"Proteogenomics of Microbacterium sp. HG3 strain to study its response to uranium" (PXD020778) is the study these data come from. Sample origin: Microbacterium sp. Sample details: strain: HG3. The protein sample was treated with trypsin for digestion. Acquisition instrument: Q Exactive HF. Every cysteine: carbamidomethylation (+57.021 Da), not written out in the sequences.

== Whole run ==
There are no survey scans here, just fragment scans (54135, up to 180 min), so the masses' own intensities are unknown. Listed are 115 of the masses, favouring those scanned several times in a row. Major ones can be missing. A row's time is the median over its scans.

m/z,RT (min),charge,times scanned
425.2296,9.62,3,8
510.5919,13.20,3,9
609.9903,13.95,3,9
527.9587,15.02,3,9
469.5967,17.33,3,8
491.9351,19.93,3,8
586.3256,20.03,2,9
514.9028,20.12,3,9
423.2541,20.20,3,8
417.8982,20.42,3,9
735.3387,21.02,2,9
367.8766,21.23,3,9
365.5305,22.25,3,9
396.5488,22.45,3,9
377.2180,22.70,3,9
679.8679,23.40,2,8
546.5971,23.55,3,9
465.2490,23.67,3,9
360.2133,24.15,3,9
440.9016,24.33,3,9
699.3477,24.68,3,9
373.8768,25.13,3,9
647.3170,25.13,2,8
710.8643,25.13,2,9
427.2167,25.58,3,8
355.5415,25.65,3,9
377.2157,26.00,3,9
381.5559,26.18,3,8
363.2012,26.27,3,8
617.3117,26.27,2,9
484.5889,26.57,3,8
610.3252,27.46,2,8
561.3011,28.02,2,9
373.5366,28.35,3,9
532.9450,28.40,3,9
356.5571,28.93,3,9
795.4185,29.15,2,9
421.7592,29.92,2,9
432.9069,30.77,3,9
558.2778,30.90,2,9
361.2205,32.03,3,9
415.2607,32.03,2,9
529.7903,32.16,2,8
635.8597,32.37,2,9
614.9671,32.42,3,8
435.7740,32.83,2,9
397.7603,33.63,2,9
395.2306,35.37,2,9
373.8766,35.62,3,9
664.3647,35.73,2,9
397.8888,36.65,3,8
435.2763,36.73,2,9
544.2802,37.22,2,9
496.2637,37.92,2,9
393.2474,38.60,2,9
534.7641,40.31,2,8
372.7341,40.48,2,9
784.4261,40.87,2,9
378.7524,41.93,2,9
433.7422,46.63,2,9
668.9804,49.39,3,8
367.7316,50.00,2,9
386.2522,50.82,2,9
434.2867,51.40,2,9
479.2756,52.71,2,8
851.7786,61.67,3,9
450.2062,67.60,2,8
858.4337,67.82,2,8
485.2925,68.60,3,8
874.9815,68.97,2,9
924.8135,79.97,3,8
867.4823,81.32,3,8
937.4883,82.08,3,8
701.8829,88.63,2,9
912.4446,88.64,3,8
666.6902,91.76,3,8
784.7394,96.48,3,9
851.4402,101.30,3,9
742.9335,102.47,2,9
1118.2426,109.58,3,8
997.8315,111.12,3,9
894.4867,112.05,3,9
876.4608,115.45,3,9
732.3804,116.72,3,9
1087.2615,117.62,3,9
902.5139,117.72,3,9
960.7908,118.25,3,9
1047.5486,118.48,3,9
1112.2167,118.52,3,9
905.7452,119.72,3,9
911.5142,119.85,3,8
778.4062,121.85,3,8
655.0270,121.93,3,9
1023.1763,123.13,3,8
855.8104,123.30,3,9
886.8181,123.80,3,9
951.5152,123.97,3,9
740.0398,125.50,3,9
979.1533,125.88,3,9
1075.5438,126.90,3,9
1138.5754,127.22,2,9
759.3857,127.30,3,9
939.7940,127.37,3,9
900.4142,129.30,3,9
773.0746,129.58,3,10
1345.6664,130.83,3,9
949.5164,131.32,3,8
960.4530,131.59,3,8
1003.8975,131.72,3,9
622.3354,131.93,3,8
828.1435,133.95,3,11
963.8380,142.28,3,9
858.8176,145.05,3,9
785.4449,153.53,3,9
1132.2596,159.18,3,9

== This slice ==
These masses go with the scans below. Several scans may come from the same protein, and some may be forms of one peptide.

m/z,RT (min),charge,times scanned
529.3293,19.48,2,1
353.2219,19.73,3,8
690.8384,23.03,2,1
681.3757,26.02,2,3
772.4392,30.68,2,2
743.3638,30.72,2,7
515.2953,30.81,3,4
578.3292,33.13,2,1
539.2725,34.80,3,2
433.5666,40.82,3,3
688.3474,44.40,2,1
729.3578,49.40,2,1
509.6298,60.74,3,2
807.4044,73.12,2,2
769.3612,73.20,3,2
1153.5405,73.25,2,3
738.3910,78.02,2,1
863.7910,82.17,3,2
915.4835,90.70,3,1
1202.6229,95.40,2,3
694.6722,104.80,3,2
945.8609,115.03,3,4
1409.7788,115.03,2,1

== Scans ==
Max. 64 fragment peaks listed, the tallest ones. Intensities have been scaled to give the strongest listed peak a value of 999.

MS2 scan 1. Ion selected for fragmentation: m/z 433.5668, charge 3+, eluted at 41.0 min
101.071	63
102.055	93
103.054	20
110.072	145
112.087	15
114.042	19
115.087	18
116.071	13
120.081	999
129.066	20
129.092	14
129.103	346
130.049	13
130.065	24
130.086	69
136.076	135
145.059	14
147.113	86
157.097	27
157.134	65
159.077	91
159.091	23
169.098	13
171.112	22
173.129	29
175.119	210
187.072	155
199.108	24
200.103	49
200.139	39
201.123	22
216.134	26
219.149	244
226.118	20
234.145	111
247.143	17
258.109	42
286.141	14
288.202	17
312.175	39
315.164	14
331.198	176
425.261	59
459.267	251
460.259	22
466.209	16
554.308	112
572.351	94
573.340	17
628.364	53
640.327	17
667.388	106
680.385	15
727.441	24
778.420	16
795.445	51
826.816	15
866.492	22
Fragment ions: 101.071: Q immonium, 102.055: E immonium, 110.072: H immonium, 112.087: R-NH3 immonium, 120.081: F immonium, 159.077: internal-DA-CO, 175.119: y1, 187.072: internal-DA, 200.103: internal-AQ, 219.149: a2, 247.143: b2, 258.109: internal-DAA, 286.141: internal-VDA, 312.175: y2, 425.261: y3, 460.259: y8-H2O++, 554.308: y4, 667.388: y5, 778.420: y6-NH3, 795.445: y6, 866.492: y7
Rank 1: FVDAAQIELHR, secure

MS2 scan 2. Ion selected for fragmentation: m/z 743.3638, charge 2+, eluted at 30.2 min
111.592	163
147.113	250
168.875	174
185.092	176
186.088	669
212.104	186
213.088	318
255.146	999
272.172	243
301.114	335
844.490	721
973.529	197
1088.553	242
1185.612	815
Fragment ions: 147.113: y1, 185.092: internal-DP-CO, 186.088: b2, 213.088: internal-DP, 301.114: b3, 844.490: y8, 973.529: y9, 1088.553: y10, 1185.612: y11
Rank 1: ANDPDEGLTQANIK, probable
Source protein: a variant or close relative of RNA helicase (F6W70_05590, A0AAD3X5I7, Microbacterium maritypicum)

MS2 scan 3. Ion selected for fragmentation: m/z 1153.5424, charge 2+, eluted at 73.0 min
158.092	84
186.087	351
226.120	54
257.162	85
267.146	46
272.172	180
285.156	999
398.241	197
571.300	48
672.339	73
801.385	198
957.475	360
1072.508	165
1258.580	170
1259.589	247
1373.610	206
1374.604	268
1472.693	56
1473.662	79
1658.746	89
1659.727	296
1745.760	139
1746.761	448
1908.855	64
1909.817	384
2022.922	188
Fragment ions: 158.092: a2, 186.087: b2, 226.120: internal-QP, 257.162: a3, 267.146: b3-H2O, 272.172: y2, 285.156: b3, 398.241: b4, 571.300: y5, 672.339: y6, 801.385: y7, 957.475: y9, 1072.508: y10, 1258.580: y11, 1259.589: y11 13C, 1373.610: y12, 1374.604: y12 13C, 1472.693: y13, 1658.746: y15, 1745.760: y16, 1908.855: y17
Rank 1: NAVLYSGEVDWDGVETGNQPR, secure
Source protein: Ribonuclease E (MLI01_09690, A0A4Y4B779, Microbacterium maritypicum)

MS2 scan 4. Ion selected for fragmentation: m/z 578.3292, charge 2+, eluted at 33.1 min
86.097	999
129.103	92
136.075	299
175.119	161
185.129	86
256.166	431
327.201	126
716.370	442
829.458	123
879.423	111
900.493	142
Fragment ions: 86.097: L/I immonium, 175.119: y1, 185.129: internal-AL, 256.166: b3, 327.201: b4, 716.370: y6, 829.458: y7, 900.493: y8
Rank 1: AALALGEQVQR, probable
Source protein: Agmatinase (speB, A0ACD4B5B4, Microbacterium maritypicum)

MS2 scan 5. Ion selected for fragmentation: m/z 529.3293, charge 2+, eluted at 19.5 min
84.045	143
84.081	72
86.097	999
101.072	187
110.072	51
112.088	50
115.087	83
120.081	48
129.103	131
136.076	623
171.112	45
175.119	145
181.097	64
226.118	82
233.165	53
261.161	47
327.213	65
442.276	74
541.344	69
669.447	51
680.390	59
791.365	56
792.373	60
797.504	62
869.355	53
Fragment ions: 84.045: Q-NH3 immonium, 84.081: K-NH3 immonium, 86.097: L/I immonium, 101.072: Q immonium, 112.088: R-NH3 immonium, 120.081: F immonium, 171.112: internal-AV, 175.119: y1, 233.165: a2, 261.161: b2, 327.213: y3-H2O, 442.276: y4, 541.344: y5, 669.447: y6, 797.504: y7
Rank 1: IFQKVPAVR, secure
Source protein: RNA helicase (F6W70_05590, A0AAD3X5I7, Microbacterium maritypicum)

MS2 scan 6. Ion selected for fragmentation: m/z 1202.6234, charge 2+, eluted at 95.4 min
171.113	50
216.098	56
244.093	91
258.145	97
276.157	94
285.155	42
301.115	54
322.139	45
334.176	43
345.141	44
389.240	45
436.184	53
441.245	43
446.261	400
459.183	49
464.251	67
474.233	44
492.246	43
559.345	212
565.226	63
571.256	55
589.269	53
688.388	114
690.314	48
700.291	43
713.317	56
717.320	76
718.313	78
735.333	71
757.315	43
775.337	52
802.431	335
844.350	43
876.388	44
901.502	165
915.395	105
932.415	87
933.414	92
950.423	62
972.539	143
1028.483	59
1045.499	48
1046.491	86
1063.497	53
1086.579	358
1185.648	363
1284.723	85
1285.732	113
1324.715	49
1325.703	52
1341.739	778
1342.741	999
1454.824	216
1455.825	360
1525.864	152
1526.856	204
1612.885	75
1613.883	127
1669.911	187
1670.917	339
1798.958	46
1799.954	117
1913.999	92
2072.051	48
Fragment ions: 171.113: b2, 216.098: internal-TN, 244.093: internal-NE, 258.145: y2-H2O, 276.157: y2, 285.155: internal-VNA, 301.115: internal-NEG, 322.139: internal-YGT, 334.176: b3, 345.141: internal-TNE, 389.240: y3, 436.184: internal-YGTN, 446.261: y4, 464.251: a5, 474.233: b5-H2O, 492.246: b5, 559.345: y5, 688.388: y6, 717.320: b7-H2O, 735.333: b7, 802.431: y7, 901.502: y8, 932.415: b10-H2O, 933.414: b10-H2O 13C, 950.423: b10, 972.539: y9, 1045.499: b11-H2O, 1086.579: y10, 1185.648: y11, 1284.723: y12, 1285.732: y12 13C, 1324.715: y13-NH3, 1341.739: y13, 1342.741: y13 13C, 1454.824: y14, 1455.825: y14 13C, 1525.864: y15, 1526.856: y15 13C, 1612.885: y16, 1613.883: y16 13C, 1669.911: y17, 1670.917: y17 13C, 1798.958: y18
Rank 1: GIYGTNEGSAIGVVNAVNELGLEK, secure
Source protein: ABC transporter substrate-binding protein (NMQ05_16040, A0ACD4B5K0, Microbacterium maritypicum)

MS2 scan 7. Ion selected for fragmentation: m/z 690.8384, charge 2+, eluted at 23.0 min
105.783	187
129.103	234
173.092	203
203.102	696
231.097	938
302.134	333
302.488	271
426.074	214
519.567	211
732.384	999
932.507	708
Fragment ions: 129.103: y1-H2O, 203.102: a2, 231.097: b2, 302.134: b3, 732.384: y7, 932.507: y9
Rank 1: TEAM[Oxidation]TVVDVNTGK, probable
Source protein: Ribonuclease E (MLI01_09690, A0A4Y4B779, Microbacterium maritypicum)

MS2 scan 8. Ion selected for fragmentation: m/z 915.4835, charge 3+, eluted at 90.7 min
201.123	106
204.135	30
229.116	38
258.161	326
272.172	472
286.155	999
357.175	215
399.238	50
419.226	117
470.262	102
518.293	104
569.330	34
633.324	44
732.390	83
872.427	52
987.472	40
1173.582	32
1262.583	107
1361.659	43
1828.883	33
Fragment ions: 201.123: internal-SL, 204.135: y2, 258.161: a2, 286.155: b2, 399.238: b3, 419.226: y4, 518.293: y5, 633.324: y6, 732.390: y7, 1173.582: y23++
Rank 1: VWLPSGGSLVIDRTEAMTVVDVNTGK, probable
Source protein: Ribonuclease E (MLI01_09690, A0A4Y4B779, Microbacterium maritypicum)
Probably mixed in: DIQIVFQDPM[Oxidation]GALDPR (2+), giving 272.172: y2, 357.175: b3, 470.262: b4, 569.330: b5, 872.427: y8, 1262.583: y11, 1361.659: y12

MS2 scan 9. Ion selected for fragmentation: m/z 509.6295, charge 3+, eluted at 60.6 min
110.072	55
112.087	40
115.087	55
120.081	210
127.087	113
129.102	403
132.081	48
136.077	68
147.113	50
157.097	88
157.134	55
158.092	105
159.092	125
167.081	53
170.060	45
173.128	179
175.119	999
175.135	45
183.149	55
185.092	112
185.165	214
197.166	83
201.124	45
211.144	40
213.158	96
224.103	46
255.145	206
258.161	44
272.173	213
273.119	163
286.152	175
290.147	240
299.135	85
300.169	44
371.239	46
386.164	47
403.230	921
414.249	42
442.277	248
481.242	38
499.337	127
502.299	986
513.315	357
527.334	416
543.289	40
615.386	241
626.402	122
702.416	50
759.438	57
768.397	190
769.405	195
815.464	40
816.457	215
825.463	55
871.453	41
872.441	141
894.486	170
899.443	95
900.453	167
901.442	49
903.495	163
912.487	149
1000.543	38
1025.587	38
Fragment ions: 112.087: R-NH3 immonium, 157.097: internal-PS-CO, 158.092: y1-NH3, 159.092: W immonium, 167.081: internal-PS-H2O, 173.128: internal-SL-CO, 175.119: y1, 185.092: internal-PS, 185.165: internal-LV-CO, 201.124: internal-SL, 211.144: b2-NH3, 213.158: internal-LV, 273.119: y2-NH3, 290.147: y2, 299.135: internal-PSGG, 300.169: internal-WL, 403.230: y3, 414.249: b3, 499.337: a4, 502.299: y4, 527.334: b4, 615.386: y5, 702.416: y6, 759.438: y7, 816.457: y8, 825.463: b8, 894.486: b9-H2O, 903.495: y9, 912.487: b9, 1000.543: y10, 1025.587: b10
Rank 1: KVWLPSGGSLVIDR, secure
Source protein: Ribonuclease E (MLI01_09690, A0A4Y4B779, Microbacterium maritypicum)
Probably mixed in: GRELSPAGMLAAVPR (3+), giving 272.173: y2, 371.239: y3, 442.277: y4, 513.315: y5, 543.289: b5, 626.402: y6, 768.397: b8, 899.443: b9

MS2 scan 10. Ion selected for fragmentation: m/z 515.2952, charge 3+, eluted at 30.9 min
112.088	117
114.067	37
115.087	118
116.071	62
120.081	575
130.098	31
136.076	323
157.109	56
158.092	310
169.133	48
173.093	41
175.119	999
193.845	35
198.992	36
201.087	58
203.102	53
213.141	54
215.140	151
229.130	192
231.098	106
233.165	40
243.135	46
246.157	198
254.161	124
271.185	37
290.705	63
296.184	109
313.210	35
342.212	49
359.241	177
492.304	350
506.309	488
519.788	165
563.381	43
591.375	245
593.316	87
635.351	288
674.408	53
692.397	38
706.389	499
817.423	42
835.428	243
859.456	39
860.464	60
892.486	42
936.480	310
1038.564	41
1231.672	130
Fragment ions: 112.088: R-NH3 immonium, 120.081: F immonium, 157.109: b2++, 158.092: y1-NH3, 173.093: internal-EA-CO, 175.119: y1, 201.087: internal-EA, 203.102: internal-TE-CO, 229.130: y2-NH3, 231.098: internal-TE, 246.157: y2, 254.161: internal-RP, 296.184: b2-NH3, 313.210: b2, 342.212: y3-NH3, 359.241: y3, 492.304: b4-NH3, 506.309: y4, 519.788: b9++, 591.375: b5-NH3, 635.351: y5, 706.389: y6, 817.423: y7-H2O, 835.428: y7, 936.480: y8, 1038.564: b9, 1231.672: y11
Rank 1: RRPVVTEAEFLAR, secure
Source protein: Ribonuclease E (MLI01_09690, A0A4Y4B779, Microbacterium maritypicum)

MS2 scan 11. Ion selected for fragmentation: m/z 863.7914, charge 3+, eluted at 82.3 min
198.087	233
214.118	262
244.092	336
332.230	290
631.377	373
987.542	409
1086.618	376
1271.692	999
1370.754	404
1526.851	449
Relative to scan 6, the neutral mass is about 185.12 Da heavier. Shifted by that mass: that scan's y4 to 631.377 (y6 here), y7 to 987.542 (y9 here), y8 to 1086.618 (y10 here), y10 to 1271.692 (y12 here), y11 to 1370.754 (y13 here).
Fragment ions: 214.118: internal-VN, 244.092: internal-NE, 332.230: y3, 631.377: y6, 987.542: y9, 1086.618: y10, 1271.692: y12, 1370.754: y13, 1526.851: y15
Rank 1: GIYGTNEGSAIGVVNAVNELGLEKGK, probable
Source protein: ABC transporter substrate-binding protein (NMQ05_16040, A0ACD4B5K0, Microbacterium maritypicum)

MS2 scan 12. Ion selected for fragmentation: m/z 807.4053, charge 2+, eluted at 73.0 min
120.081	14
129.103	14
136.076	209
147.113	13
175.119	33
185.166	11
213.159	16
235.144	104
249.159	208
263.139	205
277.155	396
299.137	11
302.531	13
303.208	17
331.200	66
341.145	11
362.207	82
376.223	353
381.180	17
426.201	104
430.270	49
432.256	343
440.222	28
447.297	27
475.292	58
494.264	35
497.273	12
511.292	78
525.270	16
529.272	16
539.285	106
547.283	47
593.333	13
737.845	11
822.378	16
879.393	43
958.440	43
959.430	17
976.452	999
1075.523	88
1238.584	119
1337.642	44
Fragment ions: 136.076: Y immonium, 175.119: y1, 185.166: internal-LV-CO, 213.159: internal-LV, 235.144: internal-VY-CO, 249.159: a2, 263.139: internal-VY, 277.155: b2, 299.137: internal-PGGS, 362.207: internal-VYV, 376.223: b3, 432.256: y4, 475.292: internal-LVYV, 511.292: a4, 529.272: y5-H2O, 539.285: b4, 547.283: y5, 822.378: y8, 879.393: y9, 958.440: y10-H2O, 959.430: y10-NH3, 976.452: y10, 1075.523: y11, 1238.584: y12, 1337.642: y13
Rank 1: YLVYVPGGSMN[Deamidated]GISR, probable
Source protein: Ribonuclease E (MLI01_09690, A0A4Y4B779, Microbacterium maritypicum)

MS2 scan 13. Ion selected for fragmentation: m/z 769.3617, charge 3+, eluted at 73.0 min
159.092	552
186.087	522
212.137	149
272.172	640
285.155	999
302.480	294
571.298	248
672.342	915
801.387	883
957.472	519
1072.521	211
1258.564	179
Same neutral mass as scan 3, in a different charge state and at about the same time. The peaks in common include that scan's b2, b3, y2, y5, y6, y7, y9 and y11.
Fragment ions: 159.092: W immonium, 186.087: b2, 272.172: y2, 285.155: b3, 571.298: y5, 672.342: y6, 801.387: y7, 957.472: y9, 1258.564: y11
Rank 1: NAVLYSGEVDWDGVETGNQPR, probable
Source protein: Ribonuclease E (MLI01_09690, A0A4Y4B779, Microbacterium maritypicum)

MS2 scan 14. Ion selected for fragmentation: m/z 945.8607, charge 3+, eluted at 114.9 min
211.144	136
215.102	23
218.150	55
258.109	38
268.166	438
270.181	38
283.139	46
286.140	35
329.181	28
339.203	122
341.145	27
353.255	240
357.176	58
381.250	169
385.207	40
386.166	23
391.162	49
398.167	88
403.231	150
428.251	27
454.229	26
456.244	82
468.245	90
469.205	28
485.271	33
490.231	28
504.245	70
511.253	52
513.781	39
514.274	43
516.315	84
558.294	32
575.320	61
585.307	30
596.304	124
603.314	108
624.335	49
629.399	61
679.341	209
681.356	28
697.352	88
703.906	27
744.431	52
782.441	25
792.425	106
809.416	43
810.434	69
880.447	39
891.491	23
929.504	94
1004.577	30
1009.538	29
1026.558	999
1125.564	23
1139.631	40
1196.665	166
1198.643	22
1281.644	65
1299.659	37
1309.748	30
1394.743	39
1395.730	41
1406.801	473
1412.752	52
Fragment ions: 211.144: internal-PI, 218.150: y2, 258.109: internal-QE, 268.166: internal-PLG, 283.139: internal-PGQ, 329.181: y3-NH3, 339.203: internal-PIQ, 357.176: internal-QDI, 381.250: internal-IPLG, 386.166: internal-QEQ, 398.167: internal-PGQD, 403.231: y4, 468.245: internal-PIQE, 511.253: internal-PGQDI, 513.781: y10++, 516.315: y5, 596.304: internal-PIQEQ, 624.335: internal-PGQDII, 629.399: y6, 697.352: internal-PIQEQT, 703.906: y14++, 744.431: y7, 929.504: y9, 1009.538: y10-NH3, 1026.558: y10, 1196.665: y12, 1309.748: y13, 1406.801: y14
Rank 1: GIIDAFPIQEQTIPLGLPGQDIIGQAK as its M+3 isotope, probable
Source protein: a variant or close relative of RNA helicase (F6W70_05590, A0AAD3X5I7, Microbacterium maritypicum)

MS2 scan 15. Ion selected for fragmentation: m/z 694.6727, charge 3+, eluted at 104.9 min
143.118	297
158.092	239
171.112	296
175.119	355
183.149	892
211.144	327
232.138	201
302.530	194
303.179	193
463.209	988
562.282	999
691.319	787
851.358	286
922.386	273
Fragment ions: 143.118: a2, 158.092: y1-NH3, 171.112: b2, 175.119: y1, 232.138: y2, 303.179: y3, 463.209: y4, 562.282: y5, 691.319: y6, 851.358: y7, 922.386: y8
Rank 1: LGLGLLETFSEACEVCAGR, secure
Source protein: Ribonuclease E (MLI01_09690, A0A4Y4B779, Microbacterium maritypicum)

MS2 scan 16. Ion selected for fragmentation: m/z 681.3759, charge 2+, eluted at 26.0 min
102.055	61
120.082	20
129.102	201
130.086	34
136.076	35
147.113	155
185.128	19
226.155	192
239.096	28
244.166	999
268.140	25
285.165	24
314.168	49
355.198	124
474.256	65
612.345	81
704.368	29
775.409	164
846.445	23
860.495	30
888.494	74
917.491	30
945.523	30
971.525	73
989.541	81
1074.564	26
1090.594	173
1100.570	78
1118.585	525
Fragment ions: 102.055: E immonium, 129.102: y1-H2O, 130.086: y1-NH3, 136.076: Y immonium, 147.113: y1, 226.155: y2-H2O, 244.166: y2, 268.140: b2-NH3, 285.165: b2, 355.198: y3-H2O, 474.256: y4, 612.345: b5, 775.409: b6, 860.495: a7, 888.494: b7, 971.525: b8-H2O, 989.541: b8, 1090.594: a9, 1100.570: b9-H2O, 1118.585: b9
Rank 1: QRVVEYITEPK, secure
Source protein: Ribonuclease E (MLI01_09690, A0A4Y4B779, Microbacterium maritypicum)

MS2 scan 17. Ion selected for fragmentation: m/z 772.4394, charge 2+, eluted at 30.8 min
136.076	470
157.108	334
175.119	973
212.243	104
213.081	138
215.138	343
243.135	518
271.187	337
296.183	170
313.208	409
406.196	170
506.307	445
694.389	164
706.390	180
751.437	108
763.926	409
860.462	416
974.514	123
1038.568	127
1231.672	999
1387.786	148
The same neutral mass as scan 10, in a different charge state and at about the same time. Recurring here: that scan's b2, b9, y1, y4, y6 and y11.
Fragment ions: 157.108: y1-H2O, 175.119: y1, 296.183: b2-NH3, 313.208: b2, 506.307: y4, 694.389: y12++, 706.390: y6, 763.926: parent-NH3++, 1038.568: b9, 1231.672: y11, 1387.786: y12
Rank 1: RRPVVTEAEFLAR, probable
Source protein: Ribonuclease E (MLI01_09690, A0A4Y4B779, Microbacterium maritypicum)

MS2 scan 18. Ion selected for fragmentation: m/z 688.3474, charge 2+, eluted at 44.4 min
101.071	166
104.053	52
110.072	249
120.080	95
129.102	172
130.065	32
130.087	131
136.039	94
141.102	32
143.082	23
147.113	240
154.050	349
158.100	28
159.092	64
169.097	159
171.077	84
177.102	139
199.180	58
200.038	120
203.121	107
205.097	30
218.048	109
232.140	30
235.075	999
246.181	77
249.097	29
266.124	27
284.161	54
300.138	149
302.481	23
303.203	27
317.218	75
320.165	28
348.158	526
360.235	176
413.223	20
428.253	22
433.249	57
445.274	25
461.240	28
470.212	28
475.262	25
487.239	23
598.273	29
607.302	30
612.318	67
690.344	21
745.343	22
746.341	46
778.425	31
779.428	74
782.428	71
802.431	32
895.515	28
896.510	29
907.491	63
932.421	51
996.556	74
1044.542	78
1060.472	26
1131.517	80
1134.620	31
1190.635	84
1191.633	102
Fragment ions: 101.071: Q immonium, 110.072: H immonium, 120.080: F immonium, 129.102: y1-H2O, 130.087: y1-NH3, 147.113: y1, 159.092: W immonium, 177.102: a2, 205.097: b2, 246.181: y2, 317.218: y3, 428.253: y4-NH3, 445.274: y4, 470.212: b4, 598.273: b5, 745.343: b6, 778.425: y6
Rank 1: GFQHQFWQAVK, secure
Source protein: ABC transporter substrate-binding protein (NMQ05_16040, A0ACD4B5K0, Microbacterium maritypicum)
Probably mixed in: SM[Oxidation]IIPAMLGHTIAVHDGRK (3+), giving 235.075: b2, 348.158: b3, 360.235: y3, 461.240: b4, 475.262: y4, 612.318: y5, 782.428: y7, 895.515: y8, 996.556: y9, 1190.635: y11

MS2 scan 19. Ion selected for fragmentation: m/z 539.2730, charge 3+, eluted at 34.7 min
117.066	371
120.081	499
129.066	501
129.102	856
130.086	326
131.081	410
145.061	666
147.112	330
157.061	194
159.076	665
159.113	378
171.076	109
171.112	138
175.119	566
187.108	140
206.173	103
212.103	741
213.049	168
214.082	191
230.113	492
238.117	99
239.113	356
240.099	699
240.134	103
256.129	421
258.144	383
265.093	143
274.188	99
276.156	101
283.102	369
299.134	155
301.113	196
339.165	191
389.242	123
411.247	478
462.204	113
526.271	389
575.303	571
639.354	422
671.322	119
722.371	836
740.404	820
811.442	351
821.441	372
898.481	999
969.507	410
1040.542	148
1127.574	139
Fragment ions: 117.066: a2, 145.061: b2, 175.119: y1, 212.103: internal-ASA-H2O, 214.082: b3-H2O, 230.113: internal-ASA, 240.134: internal-SVA-H2O, 258.144: internal-SVA, 274.188: y2, 301.113: b4-H2O, 411.247: y3, 526.271: y4, 639.354: y5, 740.404: y6, 811.442: y7, 898.481: y8, 969.507: y9, 1040.542: y10, 1127.574: y11
Rank 1: GSSSVASAASATIDHVR, secure
Source protein: Malate dehydrogenase (NMQ05_02640, A0ACD4B7D2, Microbacterium maritypicum)
Probably mixed in: QQVFGEIEK (2+), giving 147.112: y1, 276.156: y2, 389.242: y3, 575.303: y5, 722.371: y6, 821.441: y7

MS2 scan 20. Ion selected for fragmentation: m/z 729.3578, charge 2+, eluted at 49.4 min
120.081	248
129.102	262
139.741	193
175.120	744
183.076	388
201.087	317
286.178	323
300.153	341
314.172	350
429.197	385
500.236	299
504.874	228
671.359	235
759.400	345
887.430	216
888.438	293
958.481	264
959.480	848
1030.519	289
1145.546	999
Fragment ions: 175.120: y1, 183.076: b2-H2O, 201.087: b2, 286.178: a3, 300.153: internal-AID, 314.172: b3, 429.197: b4, 500.236: b5, 671.359: y5, 887.430: y7, 958.481: y8
Rank 1: [Acetyl]-SAIDAAESPYVHR, secure

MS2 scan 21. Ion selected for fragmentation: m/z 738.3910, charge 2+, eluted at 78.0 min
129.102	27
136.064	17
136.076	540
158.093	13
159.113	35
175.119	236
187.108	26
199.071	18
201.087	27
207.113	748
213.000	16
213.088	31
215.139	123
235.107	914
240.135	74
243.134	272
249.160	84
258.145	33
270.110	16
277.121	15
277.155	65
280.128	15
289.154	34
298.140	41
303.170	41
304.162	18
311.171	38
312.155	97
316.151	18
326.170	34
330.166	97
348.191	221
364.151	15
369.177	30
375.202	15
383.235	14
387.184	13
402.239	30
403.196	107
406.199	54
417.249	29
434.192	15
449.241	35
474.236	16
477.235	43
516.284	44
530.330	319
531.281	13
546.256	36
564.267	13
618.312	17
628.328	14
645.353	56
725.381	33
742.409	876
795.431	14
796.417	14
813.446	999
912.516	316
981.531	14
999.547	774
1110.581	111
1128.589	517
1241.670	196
Fragment ions: 136.076: Y immonium, 158.093: y1-NH3, 159.113: internal-SV-CO, 175.119: y1, 187.108: internal-SV, 207.113: a2, 213.088: internal-PD, 215.139: internal-LE-CO, 235.107: b2, 240.135: internal-SVA-H2O, 243.134: internal-LE, 249.160: internal-YL-CO, 258.145: internal-SVA, 277.155: internal-YL, 298.140: internal-ESV-H2O, 304.162: y2, 312.155: internal-LES-H2O, 316.151: internal-ESV, 326.170: internal-PDL, 330.166: internal-LES, 348.191: b3, 387.184: internal-ESVA, 406.199: internal-YLE, 417.249: y3, 449.241: a4, 477.235: b4, 530.330: y4, 546.256: b5-H2O, 564.267: b5, 628.328: y5-NH3, 645.353: y5, 725.381: y6-NH3, 742.409: y6, 795.431: y7-H2O, 796.417: y7-NH3, 813.446: y7, 912.516: y8, 981.531: y9-H2O, 999.547: y9, 1110.581: y10-H2O, 1128.589: y10, 1241.670: y11
Rank 1: AYLESVAPDLLER, secure
Source protein: Ribonuclease E (MLI01_09690, A0A4Y4B779, Microbacterium maritypicum)

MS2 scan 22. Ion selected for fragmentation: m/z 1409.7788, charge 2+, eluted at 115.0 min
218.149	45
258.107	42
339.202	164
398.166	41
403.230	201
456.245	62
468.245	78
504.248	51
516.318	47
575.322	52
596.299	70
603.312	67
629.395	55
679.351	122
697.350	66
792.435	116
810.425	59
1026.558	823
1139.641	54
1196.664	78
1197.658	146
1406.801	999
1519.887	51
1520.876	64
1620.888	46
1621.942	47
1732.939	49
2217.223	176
Fragment ions: 218.149: y2, 258.107: internal-QE, 339.202: internal-PIQ, 398.166: internal-PGQD, 403.230: y4, 456.245: b5, 468.245: internal-PIQE, 516.318: y5, 575.322: a6, 603.312: b6, 629.395: y6, 697.350: internal-PIQEQT, 1026.558: y10, 1139.641: y11, 1196.664: y12, 1406.801: y14, 1519.887: y15
Rank 1: GIVDAFPIQEQTIPLGLPGQDIIGQAK, probable
Source protein: RNA helicase (F6W70_05590, A0AAD3X5I7, Microbacterium maritypicum)

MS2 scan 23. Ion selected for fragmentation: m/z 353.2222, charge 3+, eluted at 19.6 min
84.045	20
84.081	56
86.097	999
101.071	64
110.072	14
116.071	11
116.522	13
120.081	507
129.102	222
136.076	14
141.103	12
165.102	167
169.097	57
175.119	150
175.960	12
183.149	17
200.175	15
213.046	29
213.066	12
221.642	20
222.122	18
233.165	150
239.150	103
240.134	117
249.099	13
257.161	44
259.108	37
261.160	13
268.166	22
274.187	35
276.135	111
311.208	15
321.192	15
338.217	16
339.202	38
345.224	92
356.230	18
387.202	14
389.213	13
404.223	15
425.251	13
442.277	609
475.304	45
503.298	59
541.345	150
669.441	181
Same neutral mass as scan 5, at another charge and at about the same time. The peaks in common include scan 5's b2, y1, y4, y5 and y6.
Fragment ions: 84.045: Q-NH3 immonium, 84.081: K-NH3 immonium, 86.097: L/I immonium, 101.071: Q immonium, 120.081: F immonium, 141.103: internal-PA-CO, 169.097: internal-PA, 175.119: y1, 221.642: y4++, 233.165: a2, 257.161: y2-NH3, 261.160: b2, 268.166: internal-VPA, 274.187: y2, 276.135: internal-FQ, 345.224: y3, 356.230: internal-QKV, 425.251: y4-NH3, 442.277: y4, 503.298: internal-FQKV, 541.345: y5, 669.441: y6
Rank 1: IFQKVPAVR, secure
Source protein: RNA helicase (F6W70_05590, A0AAD3X5I7, Microbacterium maritypicum)

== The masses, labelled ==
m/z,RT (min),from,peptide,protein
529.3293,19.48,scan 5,IFQKVPAVR,RNA helicase (A0AAD3X5I7)
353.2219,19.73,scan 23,IFQKVPAVR,RNA helicase (A0AAD3X5I7)
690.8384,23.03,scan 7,TEAM[Oxidation]TVVDVNTGK,Ribonuclease E (A0A4Y4B779)
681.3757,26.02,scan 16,QRVVEYITEPK,Ribonuclease E (A0A4Y4B779)
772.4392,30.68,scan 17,RRPVVTEAEFLAR,Ribonuclease E (A0A4Y4B779)
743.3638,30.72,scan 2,ANDPDEGLTQANIK,a variant or close relative of RNA helicase (A0AAD3X5I7)
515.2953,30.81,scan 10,RRPVVTEAEFLAR,Ribonuclease E (A0A4Y4B779)
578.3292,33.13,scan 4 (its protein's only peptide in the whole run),AALALGEQVQR,speB (rests on one peptide)
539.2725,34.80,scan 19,GSSSVASAASATIDHVR,Malate dehydrogenase (A0ACD4B7D2)
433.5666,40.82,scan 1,FVDAAQIELHR,-
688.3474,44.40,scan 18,GFQHQFWQAVK,ABC transporter substrate-binding protein (A0ACD4B5K0)
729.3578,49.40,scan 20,[Acetyl]-SAIDAAESPYVHR,-
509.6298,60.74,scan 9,KVWLPSGGSLVIDR,Ribonuclease E (A0A4Y4B779)
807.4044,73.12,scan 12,YLVYVPGGSMN[Deamidated]GISR,Ribonuclease E (A0A4Y4B779)
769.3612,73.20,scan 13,NAVLYSGEVDWDGVETGNQPR,Ribonuclease E (A0A4Y4B779)
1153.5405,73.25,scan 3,NAVLYSGEVDWDGVETGNQPR,Ribonuclease E (A0A4Y4B779)
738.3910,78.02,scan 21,AYLESVAPDLLER,Ribonuclease E (A0A4Y4B779)
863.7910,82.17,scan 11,GIYGTNEGSAIGVVNAVNELGLEKGK,ABC transporter substrate-binding protein (A0ACD4B5K0)
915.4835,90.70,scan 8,VWLPSGGSLVIDRTEAMTVVDVNTGK,Ribonuclease E (A0A4Y4B779)
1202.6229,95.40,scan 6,GIYGTNEGSAIGVVNAVNELGLEK,ABC transporter substrate-binding protein (A0ACD4B5K0)
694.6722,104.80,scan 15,LGLGLLETFSEACEVCAGR,Ribonuclease E (A0A4Y4B779)
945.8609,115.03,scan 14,GIIDAFPIQEQTIPLGLPGQDIIGQAK as its M+3 isotope,a variant or close relative of RNA helicase (A0AAD3X5I7)
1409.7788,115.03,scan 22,GIVDAFPIQEQTIPLGLPGQDIIGQAK,RNA helicase (A0AAD3X5I7)

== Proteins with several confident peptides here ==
- Scans 2, 5, 14, 22 and 23: 4 peptides of RNA helicase (F6W70_05590, A0AAD3X5I7, Microbacterium maritypicum) or of its close relatives.
- Scans 3, 7, 8, 9, 10, 12, 13, 15, 16, 17 and 21: 9 peptides of Ribonuclease E (MLI01_09690, A0A4Y4B779, Microbacterium maritypicum). These scans cover residues 244-254, 278-290, 358-378, 416-430, 530-542, 569-595 and 680-698 of its 871 residues.
- Scans 6, 11 and 18: 3 peptides of ABC transporter substrate-binding protein (NMQ05_16040, A0ACD4B5K0, Microbacterium maritypicum). These scans cover residues 52-62 and 231-256 of its 332 residues.